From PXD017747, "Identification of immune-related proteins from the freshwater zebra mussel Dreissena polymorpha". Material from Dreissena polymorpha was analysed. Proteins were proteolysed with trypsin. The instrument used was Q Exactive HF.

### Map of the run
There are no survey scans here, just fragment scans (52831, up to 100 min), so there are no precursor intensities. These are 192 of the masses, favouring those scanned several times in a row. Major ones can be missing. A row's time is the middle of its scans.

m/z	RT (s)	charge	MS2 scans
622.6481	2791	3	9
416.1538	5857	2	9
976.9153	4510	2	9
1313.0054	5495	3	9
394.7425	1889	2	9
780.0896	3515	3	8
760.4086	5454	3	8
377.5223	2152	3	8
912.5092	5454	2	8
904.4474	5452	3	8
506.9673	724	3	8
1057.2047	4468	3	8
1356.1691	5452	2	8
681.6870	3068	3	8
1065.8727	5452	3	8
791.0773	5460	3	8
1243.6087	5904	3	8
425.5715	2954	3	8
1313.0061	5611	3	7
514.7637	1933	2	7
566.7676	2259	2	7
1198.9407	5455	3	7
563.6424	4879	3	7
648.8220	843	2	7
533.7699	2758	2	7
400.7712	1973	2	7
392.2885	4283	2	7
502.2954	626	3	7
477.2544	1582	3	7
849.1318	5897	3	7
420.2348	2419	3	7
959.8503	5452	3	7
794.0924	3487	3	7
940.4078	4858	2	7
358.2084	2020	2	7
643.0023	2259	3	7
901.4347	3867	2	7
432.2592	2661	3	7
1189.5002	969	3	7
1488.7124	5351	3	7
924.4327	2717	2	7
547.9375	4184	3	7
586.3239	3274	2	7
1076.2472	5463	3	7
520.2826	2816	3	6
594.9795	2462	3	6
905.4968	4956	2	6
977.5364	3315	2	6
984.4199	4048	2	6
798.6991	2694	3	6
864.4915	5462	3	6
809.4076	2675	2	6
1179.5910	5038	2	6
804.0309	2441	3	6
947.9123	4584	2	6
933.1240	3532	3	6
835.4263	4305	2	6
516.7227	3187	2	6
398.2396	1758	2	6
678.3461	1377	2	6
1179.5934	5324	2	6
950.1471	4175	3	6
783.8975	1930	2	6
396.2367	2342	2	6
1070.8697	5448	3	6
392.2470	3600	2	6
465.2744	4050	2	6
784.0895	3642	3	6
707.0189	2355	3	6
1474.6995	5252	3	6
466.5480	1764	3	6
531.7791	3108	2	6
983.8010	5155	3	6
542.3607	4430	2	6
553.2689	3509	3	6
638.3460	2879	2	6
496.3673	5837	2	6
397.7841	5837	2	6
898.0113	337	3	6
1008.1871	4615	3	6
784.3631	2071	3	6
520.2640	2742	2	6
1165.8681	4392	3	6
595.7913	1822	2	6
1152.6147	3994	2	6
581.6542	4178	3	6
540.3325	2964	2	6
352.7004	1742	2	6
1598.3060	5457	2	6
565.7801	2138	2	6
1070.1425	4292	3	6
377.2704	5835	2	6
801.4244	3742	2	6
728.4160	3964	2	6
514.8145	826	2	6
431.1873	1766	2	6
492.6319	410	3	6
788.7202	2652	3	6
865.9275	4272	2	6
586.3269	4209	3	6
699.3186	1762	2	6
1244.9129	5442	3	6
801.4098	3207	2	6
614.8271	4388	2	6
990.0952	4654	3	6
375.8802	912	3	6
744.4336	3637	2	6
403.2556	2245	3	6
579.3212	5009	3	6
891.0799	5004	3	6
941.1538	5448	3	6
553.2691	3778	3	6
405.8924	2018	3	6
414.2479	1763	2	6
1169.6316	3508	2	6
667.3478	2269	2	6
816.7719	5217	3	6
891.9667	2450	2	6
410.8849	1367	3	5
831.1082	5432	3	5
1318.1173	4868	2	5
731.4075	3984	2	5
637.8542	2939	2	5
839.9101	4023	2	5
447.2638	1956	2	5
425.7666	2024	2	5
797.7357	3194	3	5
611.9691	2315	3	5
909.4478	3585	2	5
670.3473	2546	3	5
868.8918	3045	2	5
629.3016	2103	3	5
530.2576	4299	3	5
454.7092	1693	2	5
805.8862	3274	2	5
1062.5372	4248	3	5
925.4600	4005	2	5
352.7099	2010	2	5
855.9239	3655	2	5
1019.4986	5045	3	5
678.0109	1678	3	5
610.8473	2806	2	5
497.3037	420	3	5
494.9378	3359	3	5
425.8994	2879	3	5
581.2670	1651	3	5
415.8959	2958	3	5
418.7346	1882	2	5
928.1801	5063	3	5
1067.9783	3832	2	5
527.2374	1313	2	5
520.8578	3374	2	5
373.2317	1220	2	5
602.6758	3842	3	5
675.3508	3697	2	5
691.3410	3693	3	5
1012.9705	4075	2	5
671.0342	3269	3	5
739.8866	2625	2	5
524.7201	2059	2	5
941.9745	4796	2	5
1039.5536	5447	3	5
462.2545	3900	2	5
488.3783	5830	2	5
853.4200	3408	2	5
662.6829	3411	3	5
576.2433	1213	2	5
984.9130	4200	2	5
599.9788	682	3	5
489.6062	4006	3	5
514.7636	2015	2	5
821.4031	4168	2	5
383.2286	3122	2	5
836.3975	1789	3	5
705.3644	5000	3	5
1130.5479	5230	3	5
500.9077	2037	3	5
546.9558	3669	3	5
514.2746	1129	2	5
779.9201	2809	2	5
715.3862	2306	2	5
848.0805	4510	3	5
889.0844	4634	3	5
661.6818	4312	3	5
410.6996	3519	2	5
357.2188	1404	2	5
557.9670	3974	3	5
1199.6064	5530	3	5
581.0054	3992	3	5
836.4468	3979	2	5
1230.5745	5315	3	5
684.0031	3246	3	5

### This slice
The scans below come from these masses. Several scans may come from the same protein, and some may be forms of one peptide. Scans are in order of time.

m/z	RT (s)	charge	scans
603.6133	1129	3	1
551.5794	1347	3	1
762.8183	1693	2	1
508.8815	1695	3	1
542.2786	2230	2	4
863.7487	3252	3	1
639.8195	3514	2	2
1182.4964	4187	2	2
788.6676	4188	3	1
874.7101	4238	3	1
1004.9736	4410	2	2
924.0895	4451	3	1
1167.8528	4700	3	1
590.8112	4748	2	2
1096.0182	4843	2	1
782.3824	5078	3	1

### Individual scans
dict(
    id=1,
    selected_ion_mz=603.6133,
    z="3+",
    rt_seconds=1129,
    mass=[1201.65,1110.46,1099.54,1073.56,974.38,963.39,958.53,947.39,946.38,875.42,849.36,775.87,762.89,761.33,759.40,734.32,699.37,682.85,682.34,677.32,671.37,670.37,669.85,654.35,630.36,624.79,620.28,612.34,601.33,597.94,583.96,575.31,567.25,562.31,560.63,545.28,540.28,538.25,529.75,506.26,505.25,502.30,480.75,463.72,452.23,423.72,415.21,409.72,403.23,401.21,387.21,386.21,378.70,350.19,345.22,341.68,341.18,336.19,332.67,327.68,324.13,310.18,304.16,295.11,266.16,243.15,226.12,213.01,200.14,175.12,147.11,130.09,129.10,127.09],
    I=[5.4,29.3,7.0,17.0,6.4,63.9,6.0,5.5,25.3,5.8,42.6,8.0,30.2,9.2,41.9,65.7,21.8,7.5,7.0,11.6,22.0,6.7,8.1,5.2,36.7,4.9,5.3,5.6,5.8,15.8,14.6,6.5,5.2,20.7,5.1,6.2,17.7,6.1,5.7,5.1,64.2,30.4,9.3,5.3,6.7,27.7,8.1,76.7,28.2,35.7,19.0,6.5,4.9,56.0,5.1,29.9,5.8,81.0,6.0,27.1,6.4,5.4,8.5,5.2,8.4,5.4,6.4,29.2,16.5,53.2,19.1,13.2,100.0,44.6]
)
Best hit: RKYNHFNDGGDC(cam)GLR
Reliability: confident, 99%
Annotation:
- 175.12: y1
- 345.22: y3
- 505.25: y4
- 620.28: y5
- 734.32: y7
- 849.36: y8
- 963.39: y9
- 1110.46: y10
- 562.31: b4
- 699.37: b5
- 350.19: b5²⁺
- 423.72: b6²⁺
- 480.75: b7²⁺
- 538.25: b8²⁺
- 761.33: b13²⁺
- 946.38: y9-NH3
- 545.28: b4-NH3
- 682.34: b5-NH3
- 341.18: b5-H2O²⁺
- 341.68: b5-NH3²⁺
- 415.21: b6-NH3²⁺
- 529.75: b8-NH3²⁺
- 671.37: a5
- 597.94: parent-NH3³⁺

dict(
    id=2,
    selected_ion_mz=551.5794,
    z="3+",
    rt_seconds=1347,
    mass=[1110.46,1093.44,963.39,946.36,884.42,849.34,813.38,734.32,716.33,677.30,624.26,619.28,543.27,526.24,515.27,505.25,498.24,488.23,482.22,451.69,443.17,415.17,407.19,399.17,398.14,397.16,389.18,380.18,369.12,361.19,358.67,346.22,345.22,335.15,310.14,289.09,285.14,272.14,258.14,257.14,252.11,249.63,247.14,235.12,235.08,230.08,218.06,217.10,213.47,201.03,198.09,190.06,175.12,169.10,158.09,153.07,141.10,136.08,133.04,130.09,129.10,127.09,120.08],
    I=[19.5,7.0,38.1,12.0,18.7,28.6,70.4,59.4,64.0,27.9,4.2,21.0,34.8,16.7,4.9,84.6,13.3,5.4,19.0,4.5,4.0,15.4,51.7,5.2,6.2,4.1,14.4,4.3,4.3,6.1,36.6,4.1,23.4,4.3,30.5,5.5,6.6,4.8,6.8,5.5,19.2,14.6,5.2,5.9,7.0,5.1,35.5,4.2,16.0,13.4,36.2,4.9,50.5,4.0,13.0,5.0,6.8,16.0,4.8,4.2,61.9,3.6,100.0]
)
Relative to scan 1, the neutral mass is about 156.10 Da lighter. Recurring here: scan 1's y1, y3, y4, y7, y8, y9 and y10. Shifted by that mass, divided by the ion's charge: that scan's b5 to 543.27 (b4 here), b5²⁺ to 272.14 (b4²⁺ here).
Best hit: KYNHFNDGGDC(cam)GLR
Reliability: confident, 99%
Annotation:
- 175.12: y1
- 345.22: y3
- 505.25: y4
- 677.30: y6
- 734.32: y7
- 849.34: y8
- 963.39: y9
- 1110.46: y10
- 624.26: y11²⁺
- 543.27: b4
- 272.14: b4²⁺
- 158.09: y1-NH3
- 488.23: y4-NH3
- 946.36: y9-NH3
- 1093.44: y10-NH3
- 389.18: b3-NH3
- 526.24: b4-NH3
- 451.69: b7-NH3²⁺
- 515.27: a4
- 190.06: internal C(cam)G-CO
- 218.06: internal C(cam)G
- 230.08: internal ND
- 252.11: internal NH
- 257.14: internal HF-CO
- 285.14: internal HF
- 399.17: internal NHF
- 415.17: internal YNH
- 120.08: Imm-F
- 133.04: Imm-C(cam)
- 136.08: Imm-Y

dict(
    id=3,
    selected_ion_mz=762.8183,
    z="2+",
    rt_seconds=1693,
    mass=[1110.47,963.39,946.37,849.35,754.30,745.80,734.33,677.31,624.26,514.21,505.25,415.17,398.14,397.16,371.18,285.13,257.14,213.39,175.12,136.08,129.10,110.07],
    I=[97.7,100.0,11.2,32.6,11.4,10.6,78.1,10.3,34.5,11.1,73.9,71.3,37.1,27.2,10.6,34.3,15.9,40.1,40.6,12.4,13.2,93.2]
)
Against scan 2, this peptide measures about 128.09 Da lighter. The peaks in common include that scan's y1, y4, y6, y7, y8, y9, y10 and y11²⁺. Shifted by that mass: that scan's b4 to 415.17 (b3 here).
Best hit: YNHFNDGGDC(cam)GLR
Reliability: confident, 99%
Annotation:
- 175.12: y1
- 505.25: y4
- 677.31: y6
- 734.33: y7
- 849.35: y8
- 963.39: y9
- 1110.47: y10
- 624.26: y11²⁺
- 415.17: b3
- 946.37: y9-NH3
- 397.16: b3-H2O
- 398.14: b3-NH3
- 754.30: parent-NH3²⁺
- 257.14: internal HF-CO
- 285.13: internal HF
- 110.07: Imm-H
- 136.08: Imm-Y

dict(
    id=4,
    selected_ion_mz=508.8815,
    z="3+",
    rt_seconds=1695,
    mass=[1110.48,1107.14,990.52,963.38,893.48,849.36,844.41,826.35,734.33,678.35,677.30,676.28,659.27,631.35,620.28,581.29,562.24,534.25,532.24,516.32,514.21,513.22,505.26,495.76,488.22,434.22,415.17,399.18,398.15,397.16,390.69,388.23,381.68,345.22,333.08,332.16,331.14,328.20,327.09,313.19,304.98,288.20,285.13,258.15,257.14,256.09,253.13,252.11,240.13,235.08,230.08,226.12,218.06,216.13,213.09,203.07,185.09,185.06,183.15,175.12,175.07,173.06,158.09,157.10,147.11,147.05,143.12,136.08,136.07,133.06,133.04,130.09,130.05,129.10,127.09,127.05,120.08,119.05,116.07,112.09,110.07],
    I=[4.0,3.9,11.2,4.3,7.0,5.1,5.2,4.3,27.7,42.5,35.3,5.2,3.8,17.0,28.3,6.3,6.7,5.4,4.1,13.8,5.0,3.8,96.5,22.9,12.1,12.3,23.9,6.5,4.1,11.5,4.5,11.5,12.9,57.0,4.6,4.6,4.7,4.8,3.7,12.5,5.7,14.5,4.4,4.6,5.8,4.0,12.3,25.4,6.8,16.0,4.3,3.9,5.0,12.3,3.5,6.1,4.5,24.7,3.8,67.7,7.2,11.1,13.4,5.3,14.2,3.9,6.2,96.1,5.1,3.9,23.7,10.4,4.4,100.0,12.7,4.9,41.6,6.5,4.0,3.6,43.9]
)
Same neutral mass as scan 3, in a different charge state and at about the same time. Recurring here: that scan's b3, y1, y4, y6, y7 and y8.
Best hit: YNHFNDGGDC(cam)GLR
Reliability: confident, 99%
Annotation:
- 175.12: y1
- 288.20: y2
- 345.22: y3
- 505.26: y4
- 253.13: y4²⁺
- 620.28: y5
- 677.30: y6
- 734.33: y7
- 849.36: y8
- 415.17: b3
- 562.24: b4
- 676.28: b5
- 158.09: y1-NH3
- 328.20: y3-NH3
- 488.22: y4-NH3
- 397.16: b3-H2O
- 398.15: b3-NH3
- 534.25: a4
- 173.06: internal DG
- 218.06: internal C(cam)G
- 230.08: internal ND
- 252.11: internal NH
- 257.14: internal HF-CO
- 285.13: internal HF
- 399.18: internal NHF
- 513.22: internal NHFN
- 514.21: internal HFND
- 110.07: Imm-H
- 112.09: Imm-R-NH3
- 120.08: Imm-F
- 133.04: Imm-C(cam)
- 136.08: Imm-Y

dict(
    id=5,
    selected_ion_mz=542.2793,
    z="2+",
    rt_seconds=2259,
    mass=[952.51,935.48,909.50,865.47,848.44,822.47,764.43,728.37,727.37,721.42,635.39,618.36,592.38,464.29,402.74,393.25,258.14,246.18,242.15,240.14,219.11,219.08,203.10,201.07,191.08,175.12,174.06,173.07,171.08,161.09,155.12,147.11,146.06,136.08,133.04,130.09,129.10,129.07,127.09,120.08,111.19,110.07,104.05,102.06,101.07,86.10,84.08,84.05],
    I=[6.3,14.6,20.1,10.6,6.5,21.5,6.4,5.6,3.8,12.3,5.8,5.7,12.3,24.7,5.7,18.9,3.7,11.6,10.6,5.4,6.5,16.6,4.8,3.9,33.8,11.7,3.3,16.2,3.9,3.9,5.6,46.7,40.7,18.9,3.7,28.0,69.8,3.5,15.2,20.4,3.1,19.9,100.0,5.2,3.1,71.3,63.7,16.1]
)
Best hit: MSTEK(carb)AFVK
Reliability: probable, 90%
Annotation:
- 147.11: y1
- 246.18: y2
- 393.25: y3
- 464.29: y4
- 635.39: y5
- 764.43: y6
- 865.47: y7
- 952.51: y8
- 219.08: b2
- 129.10: y1-H2O
- 130.09: y1-NH3
- 618.36: y5-NH3
- 848.44: y7-NH3
- 935.48: y8-NH3
- 201.07: b2-H2O
- 191.08: a2
- 219.11: internal AF
- 84.05: Imm-E-H2O
- 84.08: Imm-K-NH3
- 102.06: Imm-E
- 104.05: Imm-M
- 120.08: Imm-F

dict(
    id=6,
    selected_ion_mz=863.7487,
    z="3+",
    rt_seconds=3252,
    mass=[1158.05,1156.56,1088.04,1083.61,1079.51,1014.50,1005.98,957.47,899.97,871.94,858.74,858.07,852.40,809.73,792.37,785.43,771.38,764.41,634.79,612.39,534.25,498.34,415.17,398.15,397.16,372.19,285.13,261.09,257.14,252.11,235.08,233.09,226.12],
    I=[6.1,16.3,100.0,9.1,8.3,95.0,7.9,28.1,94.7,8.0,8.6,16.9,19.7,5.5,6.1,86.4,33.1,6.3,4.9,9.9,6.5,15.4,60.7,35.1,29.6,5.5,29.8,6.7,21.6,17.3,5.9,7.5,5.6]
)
Best hit: YNHFNDGGDC(cam)GLRETQINPLLR
Reliability: probable, 90%
Annotation:
- 498.34: y4
- 612.39: y5
- 1083.61: y9
- 785.43: y13²⁺
- 899.97: y16²⁺
- 957.47: y17²⁺
- 1014.50: y18²⁺
- 1088.04: y19²⁺
- 1156.56: y20²⁺
- 771.38: y20³⁺
- 415.17: b3
- 1005.98: y18-NH3²⁺
- 1079.51: y19-NH3²⁺
- 261.09: b2-NH3
- 397.16: b3-H2O
- 398.15: b3-NH3
- 858.07: parent-NH3³⁺
- 252.11: internal NH
- 257.14: internal HF-CO
- 285.13: internal HF

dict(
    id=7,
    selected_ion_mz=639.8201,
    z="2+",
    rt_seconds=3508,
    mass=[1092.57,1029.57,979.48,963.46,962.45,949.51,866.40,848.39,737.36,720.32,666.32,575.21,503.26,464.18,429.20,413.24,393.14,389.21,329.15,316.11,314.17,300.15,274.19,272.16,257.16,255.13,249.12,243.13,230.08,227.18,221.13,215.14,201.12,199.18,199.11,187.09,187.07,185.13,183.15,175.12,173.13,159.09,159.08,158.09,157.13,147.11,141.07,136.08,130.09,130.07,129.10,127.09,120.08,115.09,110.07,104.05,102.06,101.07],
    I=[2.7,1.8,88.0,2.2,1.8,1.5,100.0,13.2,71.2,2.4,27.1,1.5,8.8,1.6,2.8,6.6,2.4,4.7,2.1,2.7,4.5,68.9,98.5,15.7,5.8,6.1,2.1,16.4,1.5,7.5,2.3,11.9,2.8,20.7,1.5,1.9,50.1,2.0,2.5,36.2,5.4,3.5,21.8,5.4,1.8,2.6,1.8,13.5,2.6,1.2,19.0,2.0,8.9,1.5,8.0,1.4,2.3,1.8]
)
Best hit: DAIIEAYNDVR
Reliability: confident, 99%
Annotation:
- 175.12: y1
- 274.19: y2
- 389.21: y3
- 503.26: y4
- 666.32: y5
- 737.36: y6
- 866.40: y7
- 979.48: y8
- 1092.57: y9
- 187.07: b2
- 300.15: b3
- 413.24: b4
- 158.09: y1-NH3
- 257.16: y2-NH3
- 848.39: y7-H2O
- 962.45: y8-NH3
- 159.08: a2
- 272.16: a3
- 157.13: internal AI-CO
- 185.13: internal AI
- 199.18: internal II-CO
- 215.14: internal IE-CO
- 227.18: internal II
- 230.08: internal ND
- 243.13: internal IE
- 314.17: internal IEA
- 329.15: internal NDV
- 393.14: internal YND
- 464.18: internal AYND
- 102.06: Imm-E
- 136.08: Imm-Y

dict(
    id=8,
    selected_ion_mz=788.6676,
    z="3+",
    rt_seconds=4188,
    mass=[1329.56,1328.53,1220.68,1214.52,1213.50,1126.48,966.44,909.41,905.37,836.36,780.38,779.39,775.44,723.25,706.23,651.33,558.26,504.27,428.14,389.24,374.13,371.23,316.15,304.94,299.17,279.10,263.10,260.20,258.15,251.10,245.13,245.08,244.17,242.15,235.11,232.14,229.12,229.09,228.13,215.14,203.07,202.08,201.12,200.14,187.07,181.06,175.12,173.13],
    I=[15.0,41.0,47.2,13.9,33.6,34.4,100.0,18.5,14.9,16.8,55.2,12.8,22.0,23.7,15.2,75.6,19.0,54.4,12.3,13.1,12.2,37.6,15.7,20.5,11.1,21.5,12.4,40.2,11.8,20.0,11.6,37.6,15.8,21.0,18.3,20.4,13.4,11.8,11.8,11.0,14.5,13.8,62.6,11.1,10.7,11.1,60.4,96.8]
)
Best hit: YDESNNLSLDSC(cam)GEEFDELK
Reliability: confident, 99%
Annotation:
- 260.20: y2
- 389.24: y3
- 504.27: y4
- 651.33: y5
- 780.38: y6
- 909.41: y7
- 966.44: y8
- 1126.48: y9
- 1213.50: y10
- 1328.53: y11
- 279.10: b2
- 723.25: b6
- 371.23: y3-H2O
- 706.23: b6-NH3
- 905.37: b8-H2O
- 251.10: a2
- 173.13: internal LS-CO
- 187.07: internal GE
- 201.12: internal LS
- 202.08: internal SN
- 203.07: internal DS
- 228.13: internal NL
- 229.09: internal NN
- 229.12: internal LD
- 235.11: internal FD-CO
- 245.08: internal DE
- 263.10: internal FD
- 316.15: internal SLD

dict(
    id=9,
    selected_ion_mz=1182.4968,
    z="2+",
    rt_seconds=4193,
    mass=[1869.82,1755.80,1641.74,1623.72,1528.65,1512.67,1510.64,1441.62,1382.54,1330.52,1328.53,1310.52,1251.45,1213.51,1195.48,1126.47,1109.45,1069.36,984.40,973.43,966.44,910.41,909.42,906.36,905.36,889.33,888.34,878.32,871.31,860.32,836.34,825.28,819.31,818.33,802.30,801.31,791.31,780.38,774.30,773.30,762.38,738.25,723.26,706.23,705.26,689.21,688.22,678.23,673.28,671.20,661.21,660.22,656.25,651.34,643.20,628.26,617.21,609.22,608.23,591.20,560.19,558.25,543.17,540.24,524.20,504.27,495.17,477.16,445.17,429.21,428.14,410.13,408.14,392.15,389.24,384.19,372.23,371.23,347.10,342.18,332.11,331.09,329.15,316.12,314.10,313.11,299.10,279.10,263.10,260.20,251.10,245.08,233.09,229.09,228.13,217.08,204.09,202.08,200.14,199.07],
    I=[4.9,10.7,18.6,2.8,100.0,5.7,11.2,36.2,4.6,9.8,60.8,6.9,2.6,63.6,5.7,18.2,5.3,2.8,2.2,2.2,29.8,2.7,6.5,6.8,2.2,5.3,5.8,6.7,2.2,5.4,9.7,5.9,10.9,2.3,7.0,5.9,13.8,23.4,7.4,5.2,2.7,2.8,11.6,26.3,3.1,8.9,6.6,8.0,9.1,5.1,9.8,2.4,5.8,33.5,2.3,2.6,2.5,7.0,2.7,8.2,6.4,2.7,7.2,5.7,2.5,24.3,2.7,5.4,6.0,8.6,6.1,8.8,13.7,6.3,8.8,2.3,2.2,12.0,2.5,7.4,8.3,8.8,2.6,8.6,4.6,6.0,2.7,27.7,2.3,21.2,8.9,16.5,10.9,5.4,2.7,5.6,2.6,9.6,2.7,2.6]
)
Same neutral mass as scan 8, in a different charge state and at about the same time. Shared peaks include that scan's y4, y5, y6, y7, y8, y9, y10 and y11.
Best hit: YDESNNLSLDSC(cam)GEEFDELK
Reliability: confident, 99%
Annotation:
- 260.20: y2
- 389.24: y3
- 504.27: y4
- 651.34: y5
- 780.38: y6
- 909.42: y7
- 966.44: y8
- 1126.47: y9
- 1213.51: y10
- 1328.53: y11
- 1441.62: y12
- 1528.65: y13
- 1641.74: y14
- 1869.82: y16
- 279.10: b2
- 408.14: b3
- 495.17: b4
- 609.22: b5
- 723.26: b6
- 836.34: b7
- 371.23: y3-H2O
- 762.38: y6-H2O
- 1109.45: y9-NH3
- 1195.48: y10-H2O
- 1310.52: y11-H2O
- 1510.64: y13-H2O
- 1623.72: y14-H2O
- 477.16: b4-H2O
- 591.20: b5-H2O
- 706.23: b6-NH3
- 818.33: b7-H2O
- 819.31: b7-NH3
- 905.36: b8-H2O
- 906.36: b8-NH3
- 251.10: a2
- 199.07: internal ES-H2O
- 200.14: internal NL-CO
- 202.08: internal SN
- 217.08: internal ES
- 228.13: internal NL
- 229.09: internal NN
- 245.08: internal DE
- 263.10: internal FD
- 314.10: internal DES-H2O
- 316.12: internal SNN
- 332.11: internal DES
- 342.18: internal NNL
- 347.10: internal C(cam)GE
- 392.15: internal EFD
- 429.21: internal SNNL
- 445.17: internal ESNN

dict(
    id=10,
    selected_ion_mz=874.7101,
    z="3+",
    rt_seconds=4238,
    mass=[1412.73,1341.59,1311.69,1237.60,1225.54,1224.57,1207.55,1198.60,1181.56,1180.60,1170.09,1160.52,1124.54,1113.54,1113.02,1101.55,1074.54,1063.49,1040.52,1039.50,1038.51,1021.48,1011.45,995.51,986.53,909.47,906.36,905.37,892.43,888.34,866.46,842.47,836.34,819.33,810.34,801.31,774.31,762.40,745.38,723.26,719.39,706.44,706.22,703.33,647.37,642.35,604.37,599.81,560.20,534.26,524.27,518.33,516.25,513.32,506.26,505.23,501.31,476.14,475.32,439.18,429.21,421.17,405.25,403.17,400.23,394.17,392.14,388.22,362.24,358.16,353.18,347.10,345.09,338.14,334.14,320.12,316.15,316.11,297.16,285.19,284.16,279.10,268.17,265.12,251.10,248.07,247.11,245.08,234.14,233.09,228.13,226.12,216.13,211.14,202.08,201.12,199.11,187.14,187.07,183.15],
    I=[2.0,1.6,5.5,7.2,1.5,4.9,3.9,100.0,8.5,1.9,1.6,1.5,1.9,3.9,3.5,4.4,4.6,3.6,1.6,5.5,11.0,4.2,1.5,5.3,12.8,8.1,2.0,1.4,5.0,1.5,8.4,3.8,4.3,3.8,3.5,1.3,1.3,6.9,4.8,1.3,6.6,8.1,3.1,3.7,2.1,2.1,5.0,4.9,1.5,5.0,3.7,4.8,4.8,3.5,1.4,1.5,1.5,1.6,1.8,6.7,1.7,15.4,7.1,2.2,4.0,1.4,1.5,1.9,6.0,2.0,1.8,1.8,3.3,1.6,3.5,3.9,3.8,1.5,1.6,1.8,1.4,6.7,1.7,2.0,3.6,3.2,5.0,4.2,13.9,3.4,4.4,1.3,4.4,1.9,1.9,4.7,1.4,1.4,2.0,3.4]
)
Best hit: unknown

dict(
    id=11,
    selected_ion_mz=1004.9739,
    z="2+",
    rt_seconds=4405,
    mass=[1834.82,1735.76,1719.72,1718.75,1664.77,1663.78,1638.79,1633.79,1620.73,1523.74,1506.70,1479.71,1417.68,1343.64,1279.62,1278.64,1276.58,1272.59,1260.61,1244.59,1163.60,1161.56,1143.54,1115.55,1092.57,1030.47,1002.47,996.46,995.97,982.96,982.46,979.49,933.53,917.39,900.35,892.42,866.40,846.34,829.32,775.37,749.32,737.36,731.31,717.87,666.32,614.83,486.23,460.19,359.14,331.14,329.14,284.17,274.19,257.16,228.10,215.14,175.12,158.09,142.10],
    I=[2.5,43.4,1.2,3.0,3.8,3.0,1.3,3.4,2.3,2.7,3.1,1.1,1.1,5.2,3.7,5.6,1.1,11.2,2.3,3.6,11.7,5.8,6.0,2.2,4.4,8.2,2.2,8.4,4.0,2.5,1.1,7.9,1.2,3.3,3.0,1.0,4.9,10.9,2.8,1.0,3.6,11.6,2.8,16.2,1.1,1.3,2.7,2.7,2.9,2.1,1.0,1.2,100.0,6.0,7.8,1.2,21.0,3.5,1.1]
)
Compared with scan 7, this peptide measures about 730.31 Da heavier. Shared peaks include scan 7's y1, y2, y5, y6, y7, y8 and y9. Shifted by that mass: that scan's b2 to 917.39 (b8 here), b3 to 1030.47 (b9 here), b4 to 1143.54 (b10 here).
Best hit: (ac)-ANMTDRDAIIEAYNDVR
Reliability: confident, 99%
Annotation:
- 175.12: y1
- 274.19: y2
- 666.32: y5
- 737.36: y6
- 866.40: y7
- 979.49: y8
- 1092.57: y9
- 1163.60: y10
- 1278.64: y11
- 717.87: y12²⁺
- 228.10: b2
- 359.14: b3
- 460.19: b4
- 731.31: b6
- 846.34: b7
- 917.39: b8
- 1030.47: b9
- 1143.54: b10
- 1272.59: b11
- 1343.64: b12
- 1506.70: b13
- 1620.73: b14
- 1735.76: b15
- 1834.82: b16
- 158.09: y1-NH3
- 257.16: y2-NH3
- 486.23: y4-NH3
- 1260.61: y11-H2O
- 1633.79: y14-NH3
- 829.32: b7-NH3
- 900.35: b8-NH3
- 1718.75: b15-NH3
- 331.14: a3
- 1002.47: a9
- 1115.55: a10
- 1244.59: a11
- 995.97: parent-H2O²⁺
- 996.46: parent-NH3²⁺
- 329.14: internal NDV

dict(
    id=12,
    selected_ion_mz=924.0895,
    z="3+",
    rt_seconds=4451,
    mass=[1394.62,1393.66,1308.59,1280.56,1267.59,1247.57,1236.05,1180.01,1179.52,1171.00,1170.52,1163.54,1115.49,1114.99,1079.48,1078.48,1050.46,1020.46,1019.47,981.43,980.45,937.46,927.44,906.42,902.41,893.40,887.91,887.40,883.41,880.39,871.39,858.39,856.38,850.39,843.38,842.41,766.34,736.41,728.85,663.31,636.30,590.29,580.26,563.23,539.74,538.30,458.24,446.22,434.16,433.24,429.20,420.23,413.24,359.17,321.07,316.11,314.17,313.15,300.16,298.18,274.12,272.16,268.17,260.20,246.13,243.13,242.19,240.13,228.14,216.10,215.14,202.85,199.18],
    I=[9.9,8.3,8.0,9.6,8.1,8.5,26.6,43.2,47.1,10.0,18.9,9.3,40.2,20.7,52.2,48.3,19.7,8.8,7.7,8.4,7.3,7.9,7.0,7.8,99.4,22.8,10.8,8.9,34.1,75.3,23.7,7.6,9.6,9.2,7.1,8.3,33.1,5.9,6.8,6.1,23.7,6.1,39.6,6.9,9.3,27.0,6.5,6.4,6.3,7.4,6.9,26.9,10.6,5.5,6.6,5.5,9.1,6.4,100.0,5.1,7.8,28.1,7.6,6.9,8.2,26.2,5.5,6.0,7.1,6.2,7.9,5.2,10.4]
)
Best hit: DAIIEAYNDVRSDETPTNWC(cam)C(cam)LK
Reliability: confident, 99%
Annotation:
- 260.20: y2
- 420.23: y3
- 580.26: y4
- 766.34: y5
- 880.39: y6
- 981.43: y7
- 1078.48: y8
- 539.74: y8²⁺
- 1179.52: y9
- 1308.59: y10
- 883.41: y14²⁺
- 1079.48: y17²⁺
- 1114.99: y18²⁺
- 1236.05: y20²⁺
- 300.16: b3
- 413.24: b4
- 242.19: y2-H2O
- 563.23: y4-NH3
- 1170.52: y19-H2O²⁺
- 1171.00: y19-NH3²⁺
- 272.16: a3
- 215.14: internal IE-CO
- 216.10: internal TN
- 243.13: internal IE
- 246.13: internal C(cam)L-CO
- 274.12: internal C(cam)L
- 313.15: internal PTN
- 314.17: internal IEA
- 321.07: internal C(cam)C(cam)
- 429.20: internal ETPT
- 434.16: internal C(cam)C(cam)L
- 458.24: internal DVRS
- 1115.49: y18²⁺ isotope

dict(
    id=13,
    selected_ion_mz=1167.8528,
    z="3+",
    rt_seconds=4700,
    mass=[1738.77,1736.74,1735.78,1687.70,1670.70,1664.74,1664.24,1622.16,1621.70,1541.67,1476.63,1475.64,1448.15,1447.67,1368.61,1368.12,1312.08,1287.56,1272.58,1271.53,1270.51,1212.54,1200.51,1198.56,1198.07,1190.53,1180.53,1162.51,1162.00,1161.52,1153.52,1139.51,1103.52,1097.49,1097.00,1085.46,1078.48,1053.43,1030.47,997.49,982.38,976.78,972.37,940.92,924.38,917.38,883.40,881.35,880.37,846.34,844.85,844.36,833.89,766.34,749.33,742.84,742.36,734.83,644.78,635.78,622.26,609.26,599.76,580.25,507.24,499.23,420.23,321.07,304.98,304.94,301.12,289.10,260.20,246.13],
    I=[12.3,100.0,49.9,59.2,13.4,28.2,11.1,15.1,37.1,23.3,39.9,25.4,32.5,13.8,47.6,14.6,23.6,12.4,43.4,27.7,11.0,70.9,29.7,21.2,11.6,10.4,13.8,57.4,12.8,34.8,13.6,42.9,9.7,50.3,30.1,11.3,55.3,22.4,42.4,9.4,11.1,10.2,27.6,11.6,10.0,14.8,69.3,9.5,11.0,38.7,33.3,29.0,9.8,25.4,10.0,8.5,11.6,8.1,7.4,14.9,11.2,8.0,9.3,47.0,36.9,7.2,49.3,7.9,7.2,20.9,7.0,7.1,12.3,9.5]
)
Best hit: unassigned

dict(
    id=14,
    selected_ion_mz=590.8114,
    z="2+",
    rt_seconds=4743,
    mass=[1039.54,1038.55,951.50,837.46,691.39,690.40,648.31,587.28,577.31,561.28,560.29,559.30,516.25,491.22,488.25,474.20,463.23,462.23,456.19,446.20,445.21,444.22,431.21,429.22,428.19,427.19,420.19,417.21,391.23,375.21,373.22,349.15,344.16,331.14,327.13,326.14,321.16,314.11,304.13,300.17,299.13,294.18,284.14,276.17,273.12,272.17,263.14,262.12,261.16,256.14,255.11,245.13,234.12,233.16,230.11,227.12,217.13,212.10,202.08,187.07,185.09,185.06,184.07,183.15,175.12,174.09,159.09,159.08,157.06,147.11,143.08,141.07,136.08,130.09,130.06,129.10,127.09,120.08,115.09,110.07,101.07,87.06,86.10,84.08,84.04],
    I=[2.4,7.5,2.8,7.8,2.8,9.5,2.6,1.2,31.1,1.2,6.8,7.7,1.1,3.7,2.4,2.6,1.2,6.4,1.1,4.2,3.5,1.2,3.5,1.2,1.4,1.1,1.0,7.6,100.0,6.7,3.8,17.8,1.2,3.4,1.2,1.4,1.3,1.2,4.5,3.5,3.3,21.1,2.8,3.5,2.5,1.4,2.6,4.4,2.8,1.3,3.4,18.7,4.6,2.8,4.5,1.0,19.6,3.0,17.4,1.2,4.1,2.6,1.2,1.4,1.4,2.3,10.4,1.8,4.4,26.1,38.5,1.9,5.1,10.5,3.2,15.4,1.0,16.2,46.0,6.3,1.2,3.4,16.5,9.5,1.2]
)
Best hit: AASNFLWPFK
Reliability: confident, 99%
Annotation:
- 147.11: y1
- 294.18: y2
- 391.23: y3
- 577.31: y4
- 690.40: y5
- 837.46: y6
- 951.50: y7
- 1038.55: y8
- 143.08: b2
- 230.11: b3
- 344.16: b4
- 491.22: b5
- 129.10: y1-H2O
- 130.09: y1-NH3
- 276.17: y2-H2O
- 373.22: y3-H2O
- 560.29: y4-NH3
- 212.10: b3-H2O
- 326.14: b4-H2O
- 327.13: b4-NH3
- 474.20: b5-NH3
- 587.28: b6-NH3
- 115.09: a2
- 463.23: a5
- 141.07: internal AS-H2O
- 159.08: internal AS
- 174.09: internal SN-CO
- 184.07: internal SN-H2O
- 202.08: internal SN
- 217.13: internal PF-CO
- 233.16: internal FL-CO
- 234.12: internal NF-CO
- 245.13: internal PF
- 255.11: internal ASN-H2O
- 256.14: internal WP-CO
- 261.16: internal FL
- 262.12: internal NF
- 272.17: internal LW-CO
- 273.12: internal ASN
- 284.14: internal WP
- 300.17: internal LW
- 331.14: internal SNF-H2O
- 349.15: internal SNF
- 420.19: internal ASNF
- 431.21: internal WPF
- 462.23: internal SNFL
- 561.28: internal NFLW
- 84.08: Imm-K-NH3
- 86.10: Imm-L/I
- 87.06: Imm-N
- 120.08: Imm-F
- 159.09: Imm-W

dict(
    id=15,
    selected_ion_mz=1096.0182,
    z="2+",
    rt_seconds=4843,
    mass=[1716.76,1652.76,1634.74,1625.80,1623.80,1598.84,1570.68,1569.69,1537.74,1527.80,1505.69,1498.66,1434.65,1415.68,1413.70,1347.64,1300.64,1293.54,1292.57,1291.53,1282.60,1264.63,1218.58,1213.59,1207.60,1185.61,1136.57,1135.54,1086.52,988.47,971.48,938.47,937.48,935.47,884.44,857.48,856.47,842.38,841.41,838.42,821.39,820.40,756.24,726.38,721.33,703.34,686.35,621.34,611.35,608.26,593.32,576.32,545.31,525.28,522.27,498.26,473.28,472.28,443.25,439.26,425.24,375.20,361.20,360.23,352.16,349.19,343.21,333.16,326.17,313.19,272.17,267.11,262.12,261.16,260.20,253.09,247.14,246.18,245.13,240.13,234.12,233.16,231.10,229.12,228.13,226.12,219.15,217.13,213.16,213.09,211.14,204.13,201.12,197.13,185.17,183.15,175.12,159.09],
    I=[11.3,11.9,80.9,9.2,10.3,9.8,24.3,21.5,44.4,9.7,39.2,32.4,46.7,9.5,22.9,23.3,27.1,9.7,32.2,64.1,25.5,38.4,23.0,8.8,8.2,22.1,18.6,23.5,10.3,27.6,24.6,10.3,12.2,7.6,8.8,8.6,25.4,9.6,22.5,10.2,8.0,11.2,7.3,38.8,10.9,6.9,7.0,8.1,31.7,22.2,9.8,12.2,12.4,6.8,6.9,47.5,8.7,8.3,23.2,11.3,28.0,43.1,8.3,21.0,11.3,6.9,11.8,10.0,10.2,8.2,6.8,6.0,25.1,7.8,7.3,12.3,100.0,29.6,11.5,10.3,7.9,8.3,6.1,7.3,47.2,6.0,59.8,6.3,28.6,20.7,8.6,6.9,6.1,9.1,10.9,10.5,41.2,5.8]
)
Best hit: VFLNFASEM(ox)FFDDLHDVK with an M+1 precursor
Reliability: confident, 99%
Annotation:
- 246.18: y2
- 361.20: y3
- 498.26: y4
- 611.35: y5
- 726.38: y6
- 841.41: y7
- 988.47: y8
- 1135.54: y9
- 1282.60: y10
- 1498.66: y12
- 1569.69: y13
- 1716.76: y14
- 247.14: b2
- 360.23: b3
- 621.34: b5
- 1218.58: y10-CH4SO
- 1434.65: y12-CH4SO
- 1505.69: y13-CH4SO
- 1652.76: y14-CH4SO
- 219.15: a2
- 1086.52: parent-H2O²⁺
- 333.16: internal NFA
- 352.16: internal HDV
- 375.20: internal FLN
- 522.27: internal FLNF

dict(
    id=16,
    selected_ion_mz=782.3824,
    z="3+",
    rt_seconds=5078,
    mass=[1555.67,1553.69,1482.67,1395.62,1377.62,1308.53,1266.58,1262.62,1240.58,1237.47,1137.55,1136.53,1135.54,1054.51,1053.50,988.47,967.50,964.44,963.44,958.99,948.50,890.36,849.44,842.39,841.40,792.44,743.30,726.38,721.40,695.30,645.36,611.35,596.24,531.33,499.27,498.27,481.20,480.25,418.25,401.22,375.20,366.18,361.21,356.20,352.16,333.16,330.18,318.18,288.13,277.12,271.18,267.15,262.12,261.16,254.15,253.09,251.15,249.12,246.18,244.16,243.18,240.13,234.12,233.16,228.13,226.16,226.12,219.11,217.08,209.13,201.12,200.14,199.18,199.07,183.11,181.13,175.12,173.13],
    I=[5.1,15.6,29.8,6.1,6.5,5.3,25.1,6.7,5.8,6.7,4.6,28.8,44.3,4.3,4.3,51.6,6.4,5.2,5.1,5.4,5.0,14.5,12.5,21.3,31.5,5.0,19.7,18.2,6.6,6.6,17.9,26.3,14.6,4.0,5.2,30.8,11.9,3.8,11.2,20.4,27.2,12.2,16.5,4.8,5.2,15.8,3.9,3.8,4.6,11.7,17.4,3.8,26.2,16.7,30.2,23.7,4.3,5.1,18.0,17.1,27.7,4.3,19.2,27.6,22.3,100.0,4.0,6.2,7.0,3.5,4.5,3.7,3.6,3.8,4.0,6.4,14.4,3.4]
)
Best hit: K(carb)VFLNFASEMFFDDLHDVK
Reliability: possible, 55%
Alternatives: (carb)-KVFLNFASEMFFDDLHDVK [unlikely, 35%]
The doubt is over which residue is modified.
Annotation (top candidate):
- 246.18: y2
- 361.21: y3
- 498.27: y4
- 611.35: y5
- 726.38: y6
- 841.40: y7
- 988.47: y8
- 1135.54: y9
- 1266.58: y10
- 1395.62: y11
- 1482.67: y12
- 1553.69: y13
- 964.44: y16²⁺
- 271.18: b2
- 418.25: b3
- 531.33: b4
- 645.36: b5
- 792.44: b6
- 480.25: y4-H2O
- 1377.62: y11-H2O
- 254.15: b2-NH3
- 401.22: b3-NH3
- 243.18: a2
- 199.07: internal SE-H2O
- 200.14: internal LN-CO
- 217.08: internal SE
- 219.11: internal FA
- 228.13: internal LN
- 233.16: internal FL-CO
- 234.12: internal NF-CO
- 251.15: internal LH
- 253.09: internal HD
- 261.16: internal FL
- 262.12: internal NF
- 333.16: internal NFA
- 352.16: internal HDV
- 366.18: internal DLH
- 375.20: internal FLN
- 481.20: internal DDLH

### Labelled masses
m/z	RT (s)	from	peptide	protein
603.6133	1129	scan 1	RKYNHFNDGGDC(cam)GLR	Large ribosomal subunit protein uL30 (A0A9D3Z553)
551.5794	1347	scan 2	KYNHFNDGGDC(cam)GLR	Large ribosomal subunit protein uL30 (A0A9D3Z553)
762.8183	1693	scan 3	YNHFNDGGDC(cam)GLR	Large ribosomal subunit protein uL30 (A0A9D3Z553)
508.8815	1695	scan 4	YNHFNDGGDC(cam)GLR	Large ribosomal subunit protein uL30 (A0A9D3Z553)
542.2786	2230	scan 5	MSTEK(carb)AFVK	Coactosin-like protein (A0A9D4DYX7)
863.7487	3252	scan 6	YNHFNDGGDC(cam)GLRETQINPLLR	Large ribosomal subunit protein uL30 (A0A9D3Z553)
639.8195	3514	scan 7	DAIIEAYNDVR	Coactosin-like protein (A0A9D4DYX7)
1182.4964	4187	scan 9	YDESNNLSLDSC(cam)GEEFDELK	Coactosin-like protein (A0A9D4DYX7)
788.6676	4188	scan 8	YDESNNLSLDSC(cam)GEEFDELK	Coactosin-like protein (A0A9D4DYX7)
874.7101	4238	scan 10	unassigned	-
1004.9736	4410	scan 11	(ac)-ANMTDRDAIIEAYNDVR	Coactosin-like protein (A0A9D4DYX7)
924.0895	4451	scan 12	DAIIEAYNDVRSDETPTNWC(cam)C(cam)LK	Coactosin-like protein (A0A9D4DYX7)
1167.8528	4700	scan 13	unassigned	-
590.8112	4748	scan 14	AASNFLWPFK	Large ribosomal subunit protein uL30 (A0A9D3Z553)
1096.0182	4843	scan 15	VFLNFASEM(ox)FFDDLHDVK with an M+1 precursor	Coactosin-like protein (A0A9D4DYX7)
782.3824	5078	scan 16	K(carb)VFLNFASEMFFDDLHDVK (site uncertain)	Coactosin-like protein (A0A9D4DYX7)

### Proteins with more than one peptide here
- Scans 1, 2, 3, 4, 6 and 14: 5 peptides of Large ribosomal subunit protein uL30 (DPMN_069956, A0A9D3Z553). These scans cover residues 199-208 and 218-241 of its 244 residues.
- Scans 5, 7, 8, 9, 11, 12, 15 and 16: 7 peptides of Coactosin-like protein (DPMN_170267, A0A9D4DYX7). These scans cover residues 2-50 and 95-122 of its 143 residues.